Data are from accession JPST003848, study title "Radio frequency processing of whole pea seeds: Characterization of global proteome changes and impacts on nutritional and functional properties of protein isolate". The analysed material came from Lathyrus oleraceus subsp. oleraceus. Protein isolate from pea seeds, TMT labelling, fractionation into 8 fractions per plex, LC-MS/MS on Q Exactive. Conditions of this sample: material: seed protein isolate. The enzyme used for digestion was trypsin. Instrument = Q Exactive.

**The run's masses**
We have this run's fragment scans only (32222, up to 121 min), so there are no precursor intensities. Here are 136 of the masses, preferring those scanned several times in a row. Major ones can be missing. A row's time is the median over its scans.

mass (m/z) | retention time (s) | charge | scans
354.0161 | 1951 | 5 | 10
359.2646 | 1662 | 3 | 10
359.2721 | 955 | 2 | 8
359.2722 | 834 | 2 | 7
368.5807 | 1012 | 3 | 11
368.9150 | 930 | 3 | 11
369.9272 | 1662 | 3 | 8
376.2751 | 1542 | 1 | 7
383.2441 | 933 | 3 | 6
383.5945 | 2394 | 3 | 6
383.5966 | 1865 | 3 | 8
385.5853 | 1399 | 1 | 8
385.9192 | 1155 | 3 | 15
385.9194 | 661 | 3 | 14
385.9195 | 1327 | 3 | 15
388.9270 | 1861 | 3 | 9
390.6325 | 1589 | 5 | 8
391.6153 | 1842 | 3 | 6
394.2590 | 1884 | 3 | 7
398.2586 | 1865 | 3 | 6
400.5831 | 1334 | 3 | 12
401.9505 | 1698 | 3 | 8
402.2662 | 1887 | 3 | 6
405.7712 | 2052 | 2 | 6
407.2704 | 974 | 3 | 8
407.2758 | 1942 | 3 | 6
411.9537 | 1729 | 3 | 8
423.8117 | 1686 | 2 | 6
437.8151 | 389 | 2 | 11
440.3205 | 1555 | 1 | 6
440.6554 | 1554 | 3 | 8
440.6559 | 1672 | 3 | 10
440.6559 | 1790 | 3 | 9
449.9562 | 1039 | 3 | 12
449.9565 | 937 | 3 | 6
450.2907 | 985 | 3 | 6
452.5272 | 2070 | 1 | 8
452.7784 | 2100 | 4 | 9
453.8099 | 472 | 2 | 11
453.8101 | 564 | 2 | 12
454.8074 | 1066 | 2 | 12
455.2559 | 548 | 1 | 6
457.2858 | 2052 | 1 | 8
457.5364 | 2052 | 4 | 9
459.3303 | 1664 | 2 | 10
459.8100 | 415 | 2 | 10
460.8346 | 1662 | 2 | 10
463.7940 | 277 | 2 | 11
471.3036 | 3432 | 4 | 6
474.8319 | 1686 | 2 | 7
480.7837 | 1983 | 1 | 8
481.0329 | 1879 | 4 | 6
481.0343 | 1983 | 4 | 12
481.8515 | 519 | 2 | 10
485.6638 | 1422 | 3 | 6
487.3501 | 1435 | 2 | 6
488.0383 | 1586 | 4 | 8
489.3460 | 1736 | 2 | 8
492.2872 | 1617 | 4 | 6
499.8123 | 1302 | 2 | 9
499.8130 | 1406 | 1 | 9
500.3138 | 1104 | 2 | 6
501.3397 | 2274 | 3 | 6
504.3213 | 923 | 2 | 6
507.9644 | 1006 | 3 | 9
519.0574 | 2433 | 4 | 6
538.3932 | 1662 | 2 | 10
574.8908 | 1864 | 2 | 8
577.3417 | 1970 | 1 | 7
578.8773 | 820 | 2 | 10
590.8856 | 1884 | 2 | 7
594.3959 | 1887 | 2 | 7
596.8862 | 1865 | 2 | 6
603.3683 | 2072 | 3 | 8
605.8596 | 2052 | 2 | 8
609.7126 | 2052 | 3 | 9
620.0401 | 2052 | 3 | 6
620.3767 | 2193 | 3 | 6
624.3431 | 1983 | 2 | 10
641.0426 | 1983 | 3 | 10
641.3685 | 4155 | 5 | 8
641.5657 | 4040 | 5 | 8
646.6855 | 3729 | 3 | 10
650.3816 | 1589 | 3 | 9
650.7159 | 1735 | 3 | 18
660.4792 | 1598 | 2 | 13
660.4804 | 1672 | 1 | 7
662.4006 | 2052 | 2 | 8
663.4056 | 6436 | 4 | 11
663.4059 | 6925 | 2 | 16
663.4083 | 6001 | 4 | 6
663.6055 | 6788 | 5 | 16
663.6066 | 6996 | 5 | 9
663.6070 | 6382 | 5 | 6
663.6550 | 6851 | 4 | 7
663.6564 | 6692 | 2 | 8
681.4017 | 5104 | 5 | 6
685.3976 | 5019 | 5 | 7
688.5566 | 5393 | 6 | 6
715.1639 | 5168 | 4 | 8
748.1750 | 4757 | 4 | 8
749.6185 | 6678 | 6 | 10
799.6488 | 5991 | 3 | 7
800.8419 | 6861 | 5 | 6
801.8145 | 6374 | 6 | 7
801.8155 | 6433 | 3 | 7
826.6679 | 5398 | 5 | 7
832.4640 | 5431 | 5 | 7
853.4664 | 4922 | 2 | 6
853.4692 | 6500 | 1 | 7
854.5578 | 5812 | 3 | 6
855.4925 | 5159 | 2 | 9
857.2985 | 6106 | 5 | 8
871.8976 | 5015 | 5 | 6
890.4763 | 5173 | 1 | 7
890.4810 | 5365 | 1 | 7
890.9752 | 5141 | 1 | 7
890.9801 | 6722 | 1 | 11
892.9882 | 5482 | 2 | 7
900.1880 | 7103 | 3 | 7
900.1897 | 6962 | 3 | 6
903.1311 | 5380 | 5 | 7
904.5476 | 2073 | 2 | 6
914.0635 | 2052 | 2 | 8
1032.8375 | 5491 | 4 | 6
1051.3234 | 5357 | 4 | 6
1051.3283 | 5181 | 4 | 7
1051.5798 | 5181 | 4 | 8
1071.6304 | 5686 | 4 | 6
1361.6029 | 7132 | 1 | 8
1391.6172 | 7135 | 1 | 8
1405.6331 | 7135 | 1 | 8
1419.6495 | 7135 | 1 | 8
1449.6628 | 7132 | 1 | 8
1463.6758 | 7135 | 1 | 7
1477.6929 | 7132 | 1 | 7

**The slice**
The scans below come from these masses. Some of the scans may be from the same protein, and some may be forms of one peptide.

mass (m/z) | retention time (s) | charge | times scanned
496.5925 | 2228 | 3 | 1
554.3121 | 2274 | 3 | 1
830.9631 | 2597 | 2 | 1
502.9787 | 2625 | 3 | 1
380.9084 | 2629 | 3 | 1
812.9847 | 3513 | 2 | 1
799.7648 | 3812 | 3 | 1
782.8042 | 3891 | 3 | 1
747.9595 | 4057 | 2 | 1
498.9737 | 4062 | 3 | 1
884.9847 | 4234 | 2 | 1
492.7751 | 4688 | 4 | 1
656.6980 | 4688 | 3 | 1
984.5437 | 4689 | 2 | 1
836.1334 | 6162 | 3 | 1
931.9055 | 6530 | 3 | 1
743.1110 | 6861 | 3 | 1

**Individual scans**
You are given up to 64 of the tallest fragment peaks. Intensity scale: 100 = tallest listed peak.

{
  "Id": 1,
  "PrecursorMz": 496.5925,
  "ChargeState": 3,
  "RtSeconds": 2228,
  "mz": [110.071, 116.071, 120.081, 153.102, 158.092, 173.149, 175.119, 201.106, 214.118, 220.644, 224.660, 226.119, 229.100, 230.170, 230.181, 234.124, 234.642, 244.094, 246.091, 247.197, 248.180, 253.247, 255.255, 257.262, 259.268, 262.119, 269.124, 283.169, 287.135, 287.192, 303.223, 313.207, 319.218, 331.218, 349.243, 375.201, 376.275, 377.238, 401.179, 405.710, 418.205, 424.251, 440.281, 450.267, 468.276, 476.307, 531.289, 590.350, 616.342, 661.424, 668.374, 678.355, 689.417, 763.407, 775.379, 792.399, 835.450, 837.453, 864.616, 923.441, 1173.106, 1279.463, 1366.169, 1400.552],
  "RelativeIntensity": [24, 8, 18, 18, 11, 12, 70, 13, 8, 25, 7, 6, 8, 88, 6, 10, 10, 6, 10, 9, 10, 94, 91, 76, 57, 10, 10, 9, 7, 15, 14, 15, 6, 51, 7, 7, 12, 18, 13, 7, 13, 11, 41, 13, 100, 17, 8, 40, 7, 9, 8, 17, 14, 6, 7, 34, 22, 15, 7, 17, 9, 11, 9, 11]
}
Proposed peptide: [TMT6plex]-THPMNFLNER, probability 99%
From: Alcohol dehydrogenase 1 (P12886)
What each peak is:
b2: 468.276
whole tag: 230.170
y1: 175.119
b1: 331.218
a2: 440.281
y6: 792.399
immonium H: 110.071
immonium F: 120.081
y7: 923.441
y5: 678.355
a1: 303.223
b2-H2O: 450.267
y3-NH3: 401.179
y3: 418.205
y1-NH3: 158.092
b2++: 234.642
b3++: 283.169
y4: 531.289
y6-NH3: 775.379
internal-NFL: 375.201
b5++: 405.710
y2-NH3: 287.135

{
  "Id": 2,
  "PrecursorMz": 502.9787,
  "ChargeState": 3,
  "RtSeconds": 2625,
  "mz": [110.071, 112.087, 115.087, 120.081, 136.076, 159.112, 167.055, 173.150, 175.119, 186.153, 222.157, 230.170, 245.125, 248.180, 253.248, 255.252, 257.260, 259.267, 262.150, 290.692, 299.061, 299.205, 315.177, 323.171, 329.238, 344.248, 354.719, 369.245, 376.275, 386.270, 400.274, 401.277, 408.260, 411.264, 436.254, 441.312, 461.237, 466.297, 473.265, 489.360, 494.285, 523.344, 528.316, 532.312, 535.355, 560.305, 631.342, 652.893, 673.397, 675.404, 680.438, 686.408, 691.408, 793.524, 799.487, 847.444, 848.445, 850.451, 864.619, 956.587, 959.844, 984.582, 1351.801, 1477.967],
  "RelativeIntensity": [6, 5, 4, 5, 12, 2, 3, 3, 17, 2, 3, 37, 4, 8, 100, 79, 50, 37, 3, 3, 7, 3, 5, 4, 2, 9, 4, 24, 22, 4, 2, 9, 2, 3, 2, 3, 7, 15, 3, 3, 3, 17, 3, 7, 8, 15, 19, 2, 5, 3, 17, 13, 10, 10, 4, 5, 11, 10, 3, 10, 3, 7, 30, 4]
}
Proposed peptide: [TMT6plex]-RPPQIYFK[TMT6plex], probability 99%
From: Developmentally-regulated GTP-binding protein 2 (KIW84_045752, A0A9D4XNY0)
What each peak is:
whole tag: 230.170
y1: 376.275
y2: 523.344
b2-NH3: 466.297
y3: 686.408
immonium Y: 136.076
b4-NH3: 691.408
a6: 956.587
b6: 984.582
immonium F: 120.081
immonium R-NH3: 112.087
b4++: 354.719
b1: 386.270
y4: 799.487
b5++: 411.264
b3++: 290.692

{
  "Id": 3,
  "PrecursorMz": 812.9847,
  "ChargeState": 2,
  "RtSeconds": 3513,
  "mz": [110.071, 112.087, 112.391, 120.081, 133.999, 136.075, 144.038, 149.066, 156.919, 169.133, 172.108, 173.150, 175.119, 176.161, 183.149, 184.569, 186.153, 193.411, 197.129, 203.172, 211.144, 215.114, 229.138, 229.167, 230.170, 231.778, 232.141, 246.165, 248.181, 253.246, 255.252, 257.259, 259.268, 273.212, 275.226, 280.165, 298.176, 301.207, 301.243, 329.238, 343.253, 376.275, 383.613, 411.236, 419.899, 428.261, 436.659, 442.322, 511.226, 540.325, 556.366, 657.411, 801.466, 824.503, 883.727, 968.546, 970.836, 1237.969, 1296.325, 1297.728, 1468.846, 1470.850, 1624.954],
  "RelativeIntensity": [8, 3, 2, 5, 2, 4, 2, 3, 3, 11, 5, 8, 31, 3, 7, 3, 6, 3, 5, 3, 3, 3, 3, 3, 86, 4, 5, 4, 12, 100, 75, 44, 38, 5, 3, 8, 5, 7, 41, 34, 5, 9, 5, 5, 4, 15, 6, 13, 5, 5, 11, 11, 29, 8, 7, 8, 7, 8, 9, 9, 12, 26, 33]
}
Proposed peptide: [TMT6plex]-VLNTGSPISVPVGR, probability 99%
From: ATP synthase subunit beta (KIW84_065960, A0A9D4WEE2)
What each peak is:
whole tag: 230.170
a1: 301.243
b1: 329.238
p: 1624.954
y1: 175.119
b6: 801.466
y4: 428.261
b2: 442.322
b4: 657.411
b3: 556.366
internal-SPI-H2O: 280.165
y10: 968.546
y8: 824.503
internal-SPI: 298.176
y2: 232.141
y4-NH3: 411.236
y2-NH3: 215.114
immonium R-NH3: 112.087

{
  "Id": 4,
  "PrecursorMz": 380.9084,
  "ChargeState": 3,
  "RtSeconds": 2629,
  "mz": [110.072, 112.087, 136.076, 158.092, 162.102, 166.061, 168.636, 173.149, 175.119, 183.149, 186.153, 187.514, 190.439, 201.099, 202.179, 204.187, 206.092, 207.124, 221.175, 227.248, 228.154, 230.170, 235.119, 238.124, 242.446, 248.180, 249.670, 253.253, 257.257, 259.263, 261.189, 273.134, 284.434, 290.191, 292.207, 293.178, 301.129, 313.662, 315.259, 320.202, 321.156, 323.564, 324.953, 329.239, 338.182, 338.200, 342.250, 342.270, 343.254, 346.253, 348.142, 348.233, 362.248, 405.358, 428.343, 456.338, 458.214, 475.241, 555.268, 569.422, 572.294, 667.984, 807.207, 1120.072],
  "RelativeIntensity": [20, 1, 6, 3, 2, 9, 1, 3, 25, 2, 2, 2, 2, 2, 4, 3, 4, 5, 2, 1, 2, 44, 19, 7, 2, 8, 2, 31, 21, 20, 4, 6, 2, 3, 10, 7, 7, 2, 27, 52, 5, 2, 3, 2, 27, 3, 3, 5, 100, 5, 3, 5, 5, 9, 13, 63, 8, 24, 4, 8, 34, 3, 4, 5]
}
Proposed peptide: [TMT6plex]-LLLPHYR, probability 99%
From: Lipoxygenase (KIW84_045816, A0A9D4XP66)
What each peak is:
b1: 343.254
b2: 456.338
whole tag: 230.170
y4: 572.294
a1: 315.259
y2: 338.182
y1: 175.119
y3: 475.241
immonium H: 110.072
internal-PH: 235.119
a2: 428.343
y3-NH3: 458.214
b3: 569.422
internal-HY: 301.129
y3++: 238.124
internal-HY-CO: 273.134
immonium Y: 136.076
y2-NH3: 321.156
internal-PH-CO: 207.124
y4-NH3: 555.268
y1-NH3: 158.092
immonium R-NH3: 112.087

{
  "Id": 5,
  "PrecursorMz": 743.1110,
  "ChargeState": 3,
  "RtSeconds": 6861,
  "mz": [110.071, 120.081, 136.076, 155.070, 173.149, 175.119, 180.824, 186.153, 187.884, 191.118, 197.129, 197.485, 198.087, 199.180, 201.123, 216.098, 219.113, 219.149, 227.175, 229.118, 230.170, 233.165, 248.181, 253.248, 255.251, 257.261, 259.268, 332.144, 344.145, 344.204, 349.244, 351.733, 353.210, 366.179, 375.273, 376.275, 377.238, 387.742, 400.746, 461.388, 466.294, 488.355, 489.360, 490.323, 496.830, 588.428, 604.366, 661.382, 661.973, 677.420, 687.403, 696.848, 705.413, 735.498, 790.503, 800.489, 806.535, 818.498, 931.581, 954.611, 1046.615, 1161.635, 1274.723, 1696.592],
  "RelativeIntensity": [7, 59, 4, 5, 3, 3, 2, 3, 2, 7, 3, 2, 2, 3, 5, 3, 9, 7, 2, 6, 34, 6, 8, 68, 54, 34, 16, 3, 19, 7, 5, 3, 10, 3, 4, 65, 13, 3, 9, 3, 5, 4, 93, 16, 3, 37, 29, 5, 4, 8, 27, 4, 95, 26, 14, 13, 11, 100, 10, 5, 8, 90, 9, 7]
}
Proposed peptide: [TMT6plex]-FLNTIIDDLFAFVIK[TMT6plex], probability 99%
From: Uncharacterized protein (KIW84_051833, A0A9D4WM31)
What each peak is:
b5: 818.498
b4: 705.413
y2: 489.360
b8: 1161.635
y1: 376.275
immonium F: 120.081
y3: 588.428
whole tag: 230.170
b3: 604.366
b4-H2O: 687.403
y4: 735.498
internal-IDD: 344.145
b2: 490.323
a5: 790.503
b5-H2O: 800.489
b1: 377.238
y5: 806.535
b6: 931.581
b9: 1274.723
internal-FA: 219.113
a4: 677.420
b7: 1046.615
internal-FA-CO: 191.118
internal-ID: 229.118
a1: 349.244
internal-ID-CO: 201.123
internal-FAF: 366.179
internal-NT: 216.098
internal-II-CO: 199.180
internal-II: 227.175
internal-NT-H2O: 198.087

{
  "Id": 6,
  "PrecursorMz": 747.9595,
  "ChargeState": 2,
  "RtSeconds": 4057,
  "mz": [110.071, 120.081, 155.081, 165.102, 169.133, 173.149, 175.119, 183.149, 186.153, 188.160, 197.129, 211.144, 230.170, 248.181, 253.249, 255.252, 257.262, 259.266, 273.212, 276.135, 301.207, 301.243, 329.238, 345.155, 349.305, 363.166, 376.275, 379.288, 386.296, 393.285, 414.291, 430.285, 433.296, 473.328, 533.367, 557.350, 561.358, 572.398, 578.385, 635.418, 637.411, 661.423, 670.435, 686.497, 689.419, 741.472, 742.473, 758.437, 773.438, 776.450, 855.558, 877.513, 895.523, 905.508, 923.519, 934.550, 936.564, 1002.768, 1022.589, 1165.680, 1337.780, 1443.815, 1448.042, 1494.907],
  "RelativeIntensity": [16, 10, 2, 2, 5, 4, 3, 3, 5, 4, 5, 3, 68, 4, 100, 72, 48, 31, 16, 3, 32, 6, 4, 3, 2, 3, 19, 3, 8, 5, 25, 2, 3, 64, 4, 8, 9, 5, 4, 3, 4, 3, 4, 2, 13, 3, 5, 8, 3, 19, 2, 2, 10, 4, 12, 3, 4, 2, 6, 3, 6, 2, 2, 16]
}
Proposed peptide: [TMT6plex]-ALFQSFVPK[TMT6plex], probability 99%
From: Peptide chain release factor 1 (KIW84_041984, A0A9D5AQ11)
What each peak is:
whole tag: 230.170
y2: 473.328
b1: 301.207
b2: 414.291
b5: 776.450
y1: 376.275
p: 1494.907
a1: 273.212
b4: 689.419
b6: 923.519
immonium F: 120.081
a6: 895.523
b3: 561.358
b5-H2O: 758.437
a2: 386.296
b7: 1022.589
y3: 572.398
a3: 533.367
b6-H2O: 905.508
internal-FQS-H2O: 345.155
y6: 934.550
a4: 661.423
internal-FQS: 363.166

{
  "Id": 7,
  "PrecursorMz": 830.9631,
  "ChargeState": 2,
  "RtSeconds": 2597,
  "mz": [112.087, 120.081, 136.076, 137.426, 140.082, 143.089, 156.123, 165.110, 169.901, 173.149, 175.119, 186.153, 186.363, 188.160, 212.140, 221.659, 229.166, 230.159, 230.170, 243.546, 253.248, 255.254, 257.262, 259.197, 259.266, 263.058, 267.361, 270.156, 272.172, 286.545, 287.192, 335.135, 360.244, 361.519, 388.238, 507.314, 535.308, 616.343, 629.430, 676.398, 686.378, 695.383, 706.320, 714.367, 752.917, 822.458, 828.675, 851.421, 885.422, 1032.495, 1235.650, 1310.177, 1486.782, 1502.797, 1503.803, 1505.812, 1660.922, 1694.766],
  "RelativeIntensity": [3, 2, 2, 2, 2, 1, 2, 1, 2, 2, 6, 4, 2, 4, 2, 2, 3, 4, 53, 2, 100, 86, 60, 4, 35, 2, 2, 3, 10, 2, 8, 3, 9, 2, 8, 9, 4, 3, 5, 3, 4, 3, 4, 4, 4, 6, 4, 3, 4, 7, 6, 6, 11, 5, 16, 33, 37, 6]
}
Proposed peptide: [TMT6plex]-GTFYGNYK[TMT6plex]PR, probability 98%
From: Alcohol dehydrogenase 1 (P12886)
What each peak is:
whole tag: 230.170
p: 1660.922
y2: 272.172
a3: 507.314
a2: 360.244
b2: 388.238
b1: 287.192
b7: 1032.495
y1: 175.119
p-NH3++: 822.458
y3: 629.430
a1: 259.197
b3: 535.308
b8-H2O++: 686.378
b8++: 695.383
b6-H2O: 851.421
immonium R-NH3: 112.087
immonium F: 120.081
immonium Y: 136.076

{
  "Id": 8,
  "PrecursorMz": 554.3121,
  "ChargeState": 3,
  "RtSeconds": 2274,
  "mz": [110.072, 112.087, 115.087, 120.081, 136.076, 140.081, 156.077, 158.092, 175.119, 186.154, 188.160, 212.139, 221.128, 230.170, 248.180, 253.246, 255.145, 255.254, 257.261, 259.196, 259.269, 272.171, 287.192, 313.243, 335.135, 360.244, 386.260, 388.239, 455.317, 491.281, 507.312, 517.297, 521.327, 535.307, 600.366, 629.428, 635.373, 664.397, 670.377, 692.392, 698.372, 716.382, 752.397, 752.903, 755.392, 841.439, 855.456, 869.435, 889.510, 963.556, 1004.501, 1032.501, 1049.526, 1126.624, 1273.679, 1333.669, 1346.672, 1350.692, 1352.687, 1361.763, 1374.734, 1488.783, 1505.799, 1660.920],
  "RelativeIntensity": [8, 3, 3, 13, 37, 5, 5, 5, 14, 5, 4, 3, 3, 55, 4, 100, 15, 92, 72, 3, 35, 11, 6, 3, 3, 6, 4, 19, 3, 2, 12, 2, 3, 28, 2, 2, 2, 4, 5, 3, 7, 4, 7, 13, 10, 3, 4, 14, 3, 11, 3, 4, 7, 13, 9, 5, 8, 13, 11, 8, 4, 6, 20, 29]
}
Same neutral mass as scan 7, at another charge, but 5 min earlier. The peaks in common include scan 7's b1, b2, b3, b7, y1, y2 and y3.
Proposed peptide: [TMT6plex]-GTFYGNYK[TMT6plex]PR, probability 99%
From: Alcohol dehydrogenase 1 (P12886)
What each peak is:
whole tag: 230.170
immonium Y: 136.076
p: 1660.920
b3: 535.307
b2: 388.239
y2-NH3: 255.145
y1: 175.119
b6: 869.435
immonium F: 120.081
y7: 1126.624
a3: 507.312
y6: 963.556
y2: 272.171
b5: 755.392
y8: 1273.679
b4: 698.372
b1: 287.192
a2: 360.244
a4: 670.377
y1-NH3: 158.092
y9: 1374.734
b7: 1032.501
a7: 1004.501
immonium R-NH3: 112.087
y5-NH3: 889.510
internal-GNYK[TMT6plex]: 692.392
a6: 841.439
internal-YGN: 335.135
a1: 259.196
b3-H2O: 517.297
internal-NYK[TMT6plex]: 635.373
y3: 629.428

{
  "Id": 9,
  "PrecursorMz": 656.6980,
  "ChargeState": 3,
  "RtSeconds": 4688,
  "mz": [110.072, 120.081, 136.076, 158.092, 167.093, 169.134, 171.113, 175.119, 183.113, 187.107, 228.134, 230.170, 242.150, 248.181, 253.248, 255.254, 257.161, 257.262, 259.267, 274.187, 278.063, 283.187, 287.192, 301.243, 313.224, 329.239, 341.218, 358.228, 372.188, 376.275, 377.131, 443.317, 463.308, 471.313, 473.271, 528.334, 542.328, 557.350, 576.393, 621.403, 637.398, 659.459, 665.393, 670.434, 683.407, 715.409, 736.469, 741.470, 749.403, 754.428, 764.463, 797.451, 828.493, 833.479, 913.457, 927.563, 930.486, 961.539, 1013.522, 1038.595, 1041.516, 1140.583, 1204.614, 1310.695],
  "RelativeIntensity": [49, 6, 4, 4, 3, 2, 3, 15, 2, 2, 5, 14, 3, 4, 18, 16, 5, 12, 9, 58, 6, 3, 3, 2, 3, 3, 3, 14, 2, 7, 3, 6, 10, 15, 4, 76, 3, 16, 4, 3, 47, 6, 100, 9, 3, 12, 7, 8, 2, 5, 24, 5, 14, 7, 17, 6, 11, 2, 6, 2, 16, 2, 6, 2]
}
Proposed peptide: [+229.1629]-GAIGHVC[+45.9877]QVIGAVVDVR, probability 90%
From: ATP synthase subunit beta (KIW84_065960, A0A9D4WEE2)
What each peak is:
b5: 665.393
b4: 528.334
y2: 274.187
immonium H: 110.072
a5: 637.398
b6: 764.463
b7: 913.457
b8: 1041.516
y1: 175.119
b3: 471.313
b2: 358.228
whole tag: 230.170
y8: 828.493
y7: 715.409
a6: 736.469
a3: 443.317
a8: 1013.522
y11: 1204.614
y9: 927.563
internal-C[+45.9877]Q: 278.063
y2-NH3: 257.161
internal-QV: 228.134
y1-NH3: 158.092
internal-AIG: 242.150
internal-VC[+45.9877]Q: 377.131
internal-QVI: 341.218
b1: 287.192
internal-IG: 171.113
y3-NH3: 372.188
b9: 1140.583
b11: 1310.695
y10-NH3: 1038.595
Likely co-fragmented peptide: [TMT6plex]-VLDLAIPVNRPGQIQNQQSILSGFSK[TMT6plex] (5+), giving y1 376.275, y2 463.308, b3 557.350, b4 670.434, b5 741.470, y5 754.428

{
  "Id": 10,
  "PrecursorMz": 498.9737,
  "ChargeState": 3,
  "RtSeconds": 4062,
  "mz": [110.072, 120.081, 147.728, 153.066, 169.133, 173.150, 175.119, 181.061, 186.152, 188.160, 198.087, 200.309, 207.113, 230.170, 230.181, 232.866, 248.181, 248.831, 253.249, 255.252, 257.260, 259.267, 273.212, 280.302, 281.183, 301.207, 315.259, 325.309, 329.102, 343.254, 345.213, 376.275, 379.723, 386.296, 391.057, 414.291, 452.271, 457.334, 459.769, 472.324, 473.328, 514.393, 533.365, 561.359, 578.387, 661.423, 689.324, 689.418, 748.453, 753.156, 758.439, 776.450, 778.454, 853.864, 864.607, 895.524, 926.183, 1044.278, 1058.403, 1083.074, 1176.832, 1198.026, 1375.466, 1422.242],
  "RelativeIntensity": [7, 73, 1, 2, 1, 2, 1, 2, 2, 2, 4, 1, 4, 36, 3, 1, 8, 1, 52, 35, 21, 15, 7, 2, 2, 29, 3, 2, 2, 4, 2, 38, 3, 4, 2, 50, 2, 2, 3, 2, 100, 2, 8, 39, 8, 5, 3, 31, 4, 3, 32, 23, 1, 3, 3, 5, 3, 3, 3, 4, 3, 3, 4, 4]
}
Same neutral mass as scan 6, in a different charge state and at about the same time. Shared peaks include that scan's b1, b2, b3, b4, b5, y1 and y2.
Proposed peptide: [TMT6plex]-ALFQSFVPK[TMT6plex], probability 99%
From: Peptide chain release factor 1 (KIW84_041984, A0A9D5AQ11)
What each peak is:
y2: 473.328
immonium F: 120.081
b2: 414.291
b3: 561.359
y1: 376.275
whole tag: 230.170
b5-H2O: 758.439
b4: 689.418
b1: 301.207
b5: 776.450
a3: 533.365
a1: 273.212
a4: 661.423
a2: 386.296
a5: 748.453

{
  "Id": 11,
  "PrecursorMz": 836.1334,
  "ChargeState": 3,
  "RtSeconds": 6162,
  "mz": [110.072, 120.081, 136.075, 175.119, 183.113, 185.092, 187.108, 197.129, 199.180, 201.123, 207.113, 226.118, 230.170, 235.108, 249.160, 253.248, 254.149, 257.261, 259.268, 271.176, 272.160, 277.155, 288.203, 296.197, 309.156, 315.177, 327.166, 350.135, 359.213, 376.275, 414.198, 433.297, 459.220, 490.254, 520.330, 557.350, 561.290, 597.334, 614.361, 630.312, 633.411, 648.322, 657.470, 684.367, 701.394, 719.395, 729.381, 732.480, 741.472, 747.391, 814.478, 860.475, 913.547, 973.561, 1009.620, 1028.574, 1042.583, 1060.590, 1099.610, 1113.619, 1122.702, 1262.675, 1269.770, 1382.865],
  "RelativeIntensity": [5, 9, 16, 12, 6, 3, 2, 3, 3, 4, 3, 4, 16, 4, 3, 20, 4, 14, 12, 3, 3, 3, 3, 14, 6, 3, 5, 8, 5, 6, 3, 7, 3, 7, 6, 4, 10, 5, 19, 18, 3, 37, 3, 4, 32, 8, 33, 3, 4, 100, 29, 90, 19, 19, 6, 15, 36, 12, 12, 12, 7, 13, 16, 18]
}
Proposed peptide: [TMT6plex]-EMASVLLSALYADVISPTQIR, probability 99%
From: Peptide chain release factor 1 (KIW84_041984, A0A9D5AQ11)
What each peak is:
b5: 747.391
b6: 860.475
b4: 648.322
b8-H2O: 1042.583
b5-H2O: 729.381
y6: 701.394
y7: 814.478
y8: 913.547
b7: 973.561
y5: 614.361
b4-H2O: 630.312
whole tag: 230.170
immonium Y: 136.075
y9: 1028.574
y11: 1262.675
b8: 1060.590
y10: 1099.610
y1: 175.119
b9-H2O: 1113.619
b3: 561.290
internal-YAD: 350.135
a5: 719.395
b2: 490.254
internal-LS-H2O: 183.113
internal-PTQ-H2O: 309.156
internal-PTQ: 327.166
y5-NH3: 597.334
b1: 359.213
y6-NH3: 684.367
internal-YA: 235.108
internal-LS: 201.123
internal-LSA-H2O: 254.149
internal-SPTQ: 414.198
internal-YA-CO: 207.113
y2-NH3: 271.176
internal-LY: 277.155
y2: 288.203
internal-LSA: 272.160
internal-SP: 185.092
internal-LY-CO: 249.160
internal-SV: 187.108

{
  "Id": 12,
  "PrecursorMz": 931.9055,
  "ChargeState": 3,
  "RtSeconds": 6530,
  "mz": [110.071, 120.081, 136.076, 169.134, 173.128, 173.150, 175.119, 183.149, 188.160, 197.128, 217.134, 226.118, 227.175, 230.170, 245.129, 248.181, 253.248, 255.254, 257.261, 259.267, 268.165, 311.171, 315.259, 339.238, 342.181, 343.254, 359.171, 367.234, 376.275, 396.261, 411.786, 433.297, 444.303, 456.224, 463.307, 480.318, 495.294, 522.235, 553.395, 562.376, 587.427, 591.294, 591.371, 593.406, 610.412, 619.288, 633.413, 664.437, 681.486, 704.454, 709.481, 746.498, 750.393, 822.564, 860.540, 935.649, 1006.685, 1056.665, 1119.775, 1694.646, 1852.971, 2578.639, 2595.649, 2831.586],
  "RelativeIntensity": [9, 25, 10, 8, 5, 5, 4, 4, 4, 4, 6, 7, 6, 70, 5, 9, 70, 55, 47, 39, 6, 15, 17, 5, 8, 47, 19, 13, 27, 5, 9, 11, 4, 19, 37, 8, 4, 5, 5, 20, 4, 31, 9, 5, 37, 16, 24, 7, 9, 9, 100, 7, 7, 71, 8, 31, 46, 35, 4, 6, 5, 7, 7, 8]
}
Proposed peptide: [TMT6plex]-IPLGVILAIPPFNYPVNLAVSK[TMT6plex], probability 99%
From: NADP-dependent glyceraldehyde-3-phosphate dehydrogenase (GAPN, P81406)
What each peak is:
b5: 709.481
b6: 822.564
whole tag: 230.170
b1: 343.254
b8: 1006.685
b4: 610.412
y2: 463.307
y8: 1056.665
b7: 935.649
y1: 376.275
immonium F: 120.081
y4: 633.413
y3: 562.376
internal-PPFN: 456.224
internal-PFN: 359.171
a1: 315.259
internal-PPFNY: 619.288
internal-PVN: 311.171
internal-PLGV: 367.234
immonium Y: 136.076
a5: 681.486
internal-PV-CO: 169.134
y6: 860.540
internal-PLGVI: 480.318
internal-PPF: 342.181
y5: 746.498
internal-IL: 227.175
internal-PF-CO: 217.134
internal-PLG: 268.165
internal-PFNY: 522.235
internal-PLGVIL: 593.406
internal-PF: 245.129
b3: 553.395
b9: 1119.775
internal-PV: 197.128
internal-PVNLA: 495.294

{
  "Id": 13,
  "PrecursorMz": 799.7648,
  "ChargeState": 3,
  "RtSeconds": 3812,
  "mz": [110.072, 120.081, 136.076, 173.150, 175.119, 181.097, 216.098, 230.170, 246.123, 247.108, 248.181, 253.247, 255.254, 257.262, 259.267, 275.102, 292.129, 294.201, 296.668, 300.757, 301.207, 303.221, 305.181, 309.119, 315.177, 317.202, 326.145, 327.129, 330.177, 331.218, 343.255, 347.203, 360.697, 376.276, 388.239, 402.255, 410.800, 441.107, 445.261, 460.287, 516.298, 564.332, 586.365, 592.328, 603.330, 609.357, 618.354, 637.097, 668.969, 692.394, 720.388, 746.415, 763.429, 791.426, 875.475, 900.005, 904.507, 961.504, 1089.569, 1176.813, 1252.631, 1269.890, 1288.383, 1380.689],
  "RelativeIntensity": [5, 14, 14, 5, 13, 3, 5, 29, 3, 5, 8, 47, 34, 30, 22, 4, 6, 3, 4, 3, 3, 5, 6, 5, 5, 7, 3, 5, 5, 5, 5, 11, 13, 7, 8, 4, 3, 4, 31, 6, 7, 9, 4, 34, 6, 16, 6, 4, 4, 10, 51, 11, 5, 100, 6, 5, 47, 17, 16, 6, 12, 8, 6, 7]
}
Proposed peptide: [TMT6plex]-SAGFQALIQYQSQQSAITAR, probability 99%
From: RRM domain-containing protein (KIW84_065166, A0A9D5A9R8)
What each peak is:
b6: 791.426
b5: 720.388
b7: 904.507
b4: 592.328
b3: 445.261
whole tag: 230.170
y9: 961.504
y10: 1089.569
immonium F: 120.081
immonium Y: 136.076
y1: 175.119
y11: 1252.631
y7: 746.415
y3: 347.203
a5: 692.394
a4: 564.332
b2: 388.239
y12: 1380.689
b1: 317.202
y6: 618.354
y4: 460.287
internal-QY: 292.129
a6: 763.429
internal-QS: 216.098
y3-NH3: 330.177

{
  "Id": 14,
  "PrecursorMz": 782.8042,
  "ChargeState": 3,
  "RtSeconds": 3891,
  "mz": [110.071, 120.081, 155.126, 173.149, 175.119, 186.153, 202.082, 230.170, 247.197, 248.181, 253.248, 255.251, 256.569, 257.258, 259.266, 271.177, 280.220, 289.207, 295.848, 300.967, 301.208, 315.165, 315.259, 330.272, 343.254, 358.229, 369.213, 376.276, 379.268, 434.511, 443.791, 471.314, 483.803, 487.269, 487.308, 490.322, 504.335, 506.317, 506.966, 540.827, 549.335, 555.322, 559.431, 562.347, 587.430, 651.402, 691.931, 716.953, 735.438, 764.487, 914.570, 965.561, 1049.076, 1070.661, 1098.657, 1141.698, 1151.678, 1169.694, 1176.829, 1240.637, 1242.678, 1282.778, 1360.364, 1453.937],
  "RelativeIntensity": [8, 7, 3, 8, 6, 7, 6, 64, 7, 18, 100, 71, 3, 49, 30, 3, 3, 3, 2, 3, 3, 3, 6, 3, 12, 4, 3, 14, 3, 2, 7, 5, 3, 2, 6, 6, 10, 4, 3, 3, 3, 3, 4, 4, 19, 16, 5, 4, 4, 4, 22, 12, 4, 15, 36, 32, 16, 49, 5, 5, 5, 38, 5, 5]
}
Proposed peptide: [TMT6plex]-K[TMT6plex]PTEPSALVSNLFQK[TMT6plex], probability 99%
From: Uncharacterized protein (KIW84_051833, A0A9D4WM31)
What each peak is:
whole tag: 230.170
b7: 1169.694
b8: 1282.778
b6: 1098.657
a7: 1141.698
b4: 914.570
b1: 587.430
b7-H2O: 1151.678
y3: 651.402
a6: 1070.661
y1: 376.276
y6: 965.561
y2: 504.335
immonium F: 120.081
y2-NH3: 487.308
y4: 764.487
a1: 559.431
b5++: 506.317
b6-H2O++: 540.827
internal-SNL: 315.165
internal-PSAL: 369.213

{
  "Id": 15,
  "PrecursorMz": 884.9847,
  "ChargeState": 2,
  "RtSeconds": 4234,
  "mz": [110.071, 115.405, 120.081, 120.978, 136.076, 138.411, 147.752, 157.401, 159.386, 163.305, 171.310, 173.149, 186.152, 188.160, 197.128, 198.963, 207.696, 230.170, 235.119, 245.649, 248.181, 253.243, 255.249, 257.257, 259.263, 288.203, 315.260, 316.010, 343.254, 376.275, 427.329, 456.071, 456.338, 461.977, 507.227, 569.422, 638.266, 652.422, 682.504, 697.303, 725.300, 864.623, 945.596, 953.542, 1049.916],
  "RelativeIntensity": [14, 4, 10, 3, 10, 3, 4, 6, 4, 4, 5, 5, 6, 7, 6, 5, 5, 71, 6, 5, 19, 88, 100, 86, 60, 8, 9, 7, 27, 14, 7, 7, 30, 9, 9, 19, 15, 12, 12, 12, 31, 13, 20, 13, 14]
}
Proposed peptide: [+229.1629]-AC[+45.9877]GMSVPPVIYK[+229.1629], probability 90%
From: DEK-C domain-containing protein (KIW84_053876, A0A9D4WU77)
What each peak is:
whole tag: 230.170
b5: 725.300
y6: 945.596
b4: 638.266
y1: 376.275
y3: 652.422
a5: 697.303
immonium Y: 136.076
b3: 507.227

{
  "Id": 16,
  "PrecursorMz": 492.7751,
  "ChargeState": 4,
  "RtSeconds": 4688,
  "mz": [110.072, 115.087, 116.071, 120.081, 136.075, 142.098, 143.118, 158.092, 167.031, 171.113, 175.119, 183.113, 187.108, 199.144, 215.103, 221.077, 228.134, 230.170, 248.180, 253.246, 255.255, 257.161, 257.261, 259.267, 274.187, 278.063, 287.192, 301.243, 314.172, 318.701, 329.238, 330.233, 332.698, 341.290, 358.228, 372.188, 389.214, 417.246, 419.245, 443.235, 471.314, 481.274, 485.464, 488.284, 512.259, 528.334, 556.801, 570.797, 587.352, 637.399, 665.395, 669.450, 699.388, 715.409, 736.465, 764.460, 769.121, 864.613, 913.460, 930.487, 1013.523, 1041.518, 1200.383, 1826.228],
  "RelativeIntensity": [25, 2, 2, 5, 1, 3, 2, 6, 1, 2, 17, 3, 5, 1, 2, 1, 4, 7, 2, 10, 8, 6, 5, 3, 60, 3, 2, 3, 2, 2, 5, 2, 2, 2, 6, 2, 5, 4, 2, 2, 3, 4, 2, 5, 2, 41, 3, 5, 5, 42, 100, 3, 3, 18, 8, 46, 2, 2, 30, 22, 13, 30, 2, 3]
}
Same neutral mass as scan 9, in a different charge state and at about the same time. Recurring here: that scan's b4, b5, b6, b7, b8, y1, y2 and y7.
Proposed peptide: [+229.1629]-GAIGHVC[+45.9877]QVIGAVVDVR, probability 90%
From: ATP synthase subunit beta (KIW84_065960, A0A9D4WEE2)
What each peak is:
b5: 665.395
y2: 274.187
b6: 764.460
a5: 637.399
b4: 528.334
b7: 913.460
b8: 1041.518
immonium H: 110.072
y7: 715.409
y1: 175.119
a8: 1013.523
a6: 736.465
whole tag: 230.170
y1-NH3: 158.092
b2: 358.228
y2-NH3: 257.161
b9++: 570.797
y4: 488.284
y3: 389.214
internal-VD-CO: 187.108
y5: 587.352
internal-QV: 228.134
b3: 471.314
internal-C[+45.9877]Q: 278.063
a2: 330.233
b8-H2O++: 512.259
internal-IG-CO: 143.118
internal-VVD: 314.172
y3-NH3: 372.188
internal-IG: 171.113
internal-VD: 215.103
b1: 287.192
internal-VV: 199.144

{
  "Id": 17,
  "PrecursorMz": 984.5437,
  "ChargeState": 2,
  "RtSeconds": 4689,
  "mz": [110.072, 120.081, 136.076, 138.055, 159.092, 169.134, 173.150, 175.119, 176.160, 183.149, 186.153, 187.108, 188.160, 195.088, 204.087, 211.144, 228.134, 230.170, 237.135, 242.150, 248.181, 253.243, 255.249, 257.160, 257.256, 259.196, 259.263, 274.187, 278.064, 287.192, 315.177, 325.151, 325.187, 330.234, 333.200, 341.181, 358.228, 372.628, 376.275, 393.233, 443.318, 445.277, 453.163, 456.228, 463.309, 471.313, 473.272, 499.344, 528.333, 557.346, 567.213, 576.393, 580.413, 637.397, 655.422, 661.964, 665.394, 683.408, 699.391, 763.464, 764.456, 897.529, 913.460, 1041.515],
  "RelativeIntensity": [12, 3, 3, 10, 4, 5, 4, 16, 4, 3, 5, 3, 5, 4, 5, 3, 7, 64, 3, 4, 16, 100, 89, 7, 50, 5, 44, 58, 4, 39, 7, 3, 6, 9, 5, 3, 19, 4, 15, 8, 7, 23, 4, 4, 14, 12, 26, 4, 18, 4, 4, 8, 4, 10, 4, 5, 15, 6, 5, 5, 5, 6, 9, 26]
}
Same neutral mass as scan 9, at another charge and at about the same time. Shared peaks include that scan's b3, b4, b5, b6, b7, b8, y1 and y2.
Proposed peptide: [+229.1629]-GAIGHVC[+45.9877]QVIGAVVDVR, probability 90%
From: ATP synthase subunit beta (KIW84_065960, A0A9D4WEE2)
What each peak is:
whole tag: 230.170
y2: 274.187
b1: 287.192
b8: 1041.515
b2: 358.228
b4: 528.333
y1: 175.119
b5: 665.394
b3: 471.313
immonium H: 110.072
a5: 637.397
b7: 913.460
a2: 330.234
a3: 443.318
internal-GAV: 228.134
y2-NH3: 257.160
a1: 259.196
b6: 764.456
internal-AIG: 242.150

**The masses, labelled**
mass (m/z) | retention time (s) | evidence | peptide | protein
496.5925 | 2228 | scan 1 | [TMT6plex]-THPMNFLNER | Alcohol dehydrogenase 1 (P12886)
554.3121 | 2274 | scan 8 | [TMT6plex]-GTFYGNYK[TMT6plex]PR | Alcohol dehydrogenase 1 (P12886)
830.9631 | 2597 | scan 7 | [TMT6plex]-GTFYGNYK[TMT6plex]PR | Alcohol dehydrogenase 1 (P12886)
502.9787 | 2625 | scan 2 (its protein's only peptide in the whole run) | [TMT6plex]-RPPQIYFK[TMT6plex] | Developmentally-regulated GTP-binding protein 2 (A0A9D4XNY0) (rests on one peptide)
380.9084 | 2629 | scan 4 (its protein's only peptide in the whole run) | [TMT6plex]-LLLPHYR | Lipoxygenase (A0A9D4XP66) (rests on one peptide)
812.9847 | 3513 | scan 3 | [TMT6plex]-VLNTGSPISVPVGR | ATP synthase subunit beta (A0A9D4WEE2)
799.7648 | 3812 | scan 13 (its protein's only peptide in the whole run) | [TMT6plex]-SAGFQALIQYQSQQSAITAR | RRM domain-containing protein (A0A9D5A9R8) (rests on one peptide)
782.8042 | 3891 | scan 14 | [TMT6plex]-K[TMT6plex]PTEPSALVSNLFQK[TMT6plex] | Uncharacterized protein (A0A9D4WM31)
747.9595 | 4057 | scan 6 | [TMT6plex]-ALFQSFVPK[TMT6plex] | Peptide chain release factor 1 (A0A9D5AQ11)
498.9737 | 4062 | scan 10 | [TMT6plex]-ALFQSFVPK[TMT6plex] | Peptide chain release factor 1 (A0A9D5AQ11)
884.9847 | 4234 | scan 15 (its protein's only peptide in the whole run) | [+229.1629]-AC[+45.9877]GMSVPPVIYK[+229.1629] | DEK-C domain-containing protein (A0A9D4WU77) (rests on one peptide)
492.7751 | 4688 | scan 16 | [+229.1629]-GAIGHVC[+45.9877]QVIGAVVDVR | ATP synthase subunit beta (A0A9D4WEE2)
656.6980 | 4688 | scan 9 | [+229.1629]-GAIGHVC[+45.9877]QVIGAVVDVR | ATP synthase subunit beta (A0A9D4WEE2)
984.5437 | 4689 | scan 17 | [+229.1629]-GAIGHVC[+45.9877]QVIGAVVDVR | ATP synthase subunit beta (A0A9D4WEE2)
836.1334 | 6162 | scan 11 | [TMT6plex]-EMASVLLSALYADVISPTQIR | Peptide chain release factor 1 (A0A9D5AQ11)
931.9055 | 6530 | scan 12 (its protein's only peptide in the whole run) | [TMT6plex]-IPLGVILAIPPFNYPVNLAVSK[TMT6plex] | GAPN (rests on one peptide)
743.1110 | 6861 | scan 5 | [TMT6plex]-FLNTIIDDLFAFVIK[TMT6plex] | Uncharacterized protein (A0A9D4WM31)

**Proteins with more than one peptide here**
- Scans 1, 7 and 8: 2 peptides of Alcohol dehydrogenase 1 (P12886). These scans cover residues 307-316 and 320-329 of its 380 residues.
- Scans 3, 9, 16 and 17: 2 peptides of ATP synthase subunit beta (KIW84_065960, A0A9D4WEE2). These scans cover residues 97-113 and 164-177 of its 573 residues.
- Scans 5 and 14: 2 peptides of Uncharacterized protein (KIW84_051833, A0A9D4WM31). These scans cover residues 51-65 and 512-526 of its 588 residues.
- Scans 6, 10 and 11: 2 peptides of Peptide chain release factor 1 (KIW84_041984, A0A9D5AQ11). These scans cover residues 178-198 and 384-392 of its 705 residues.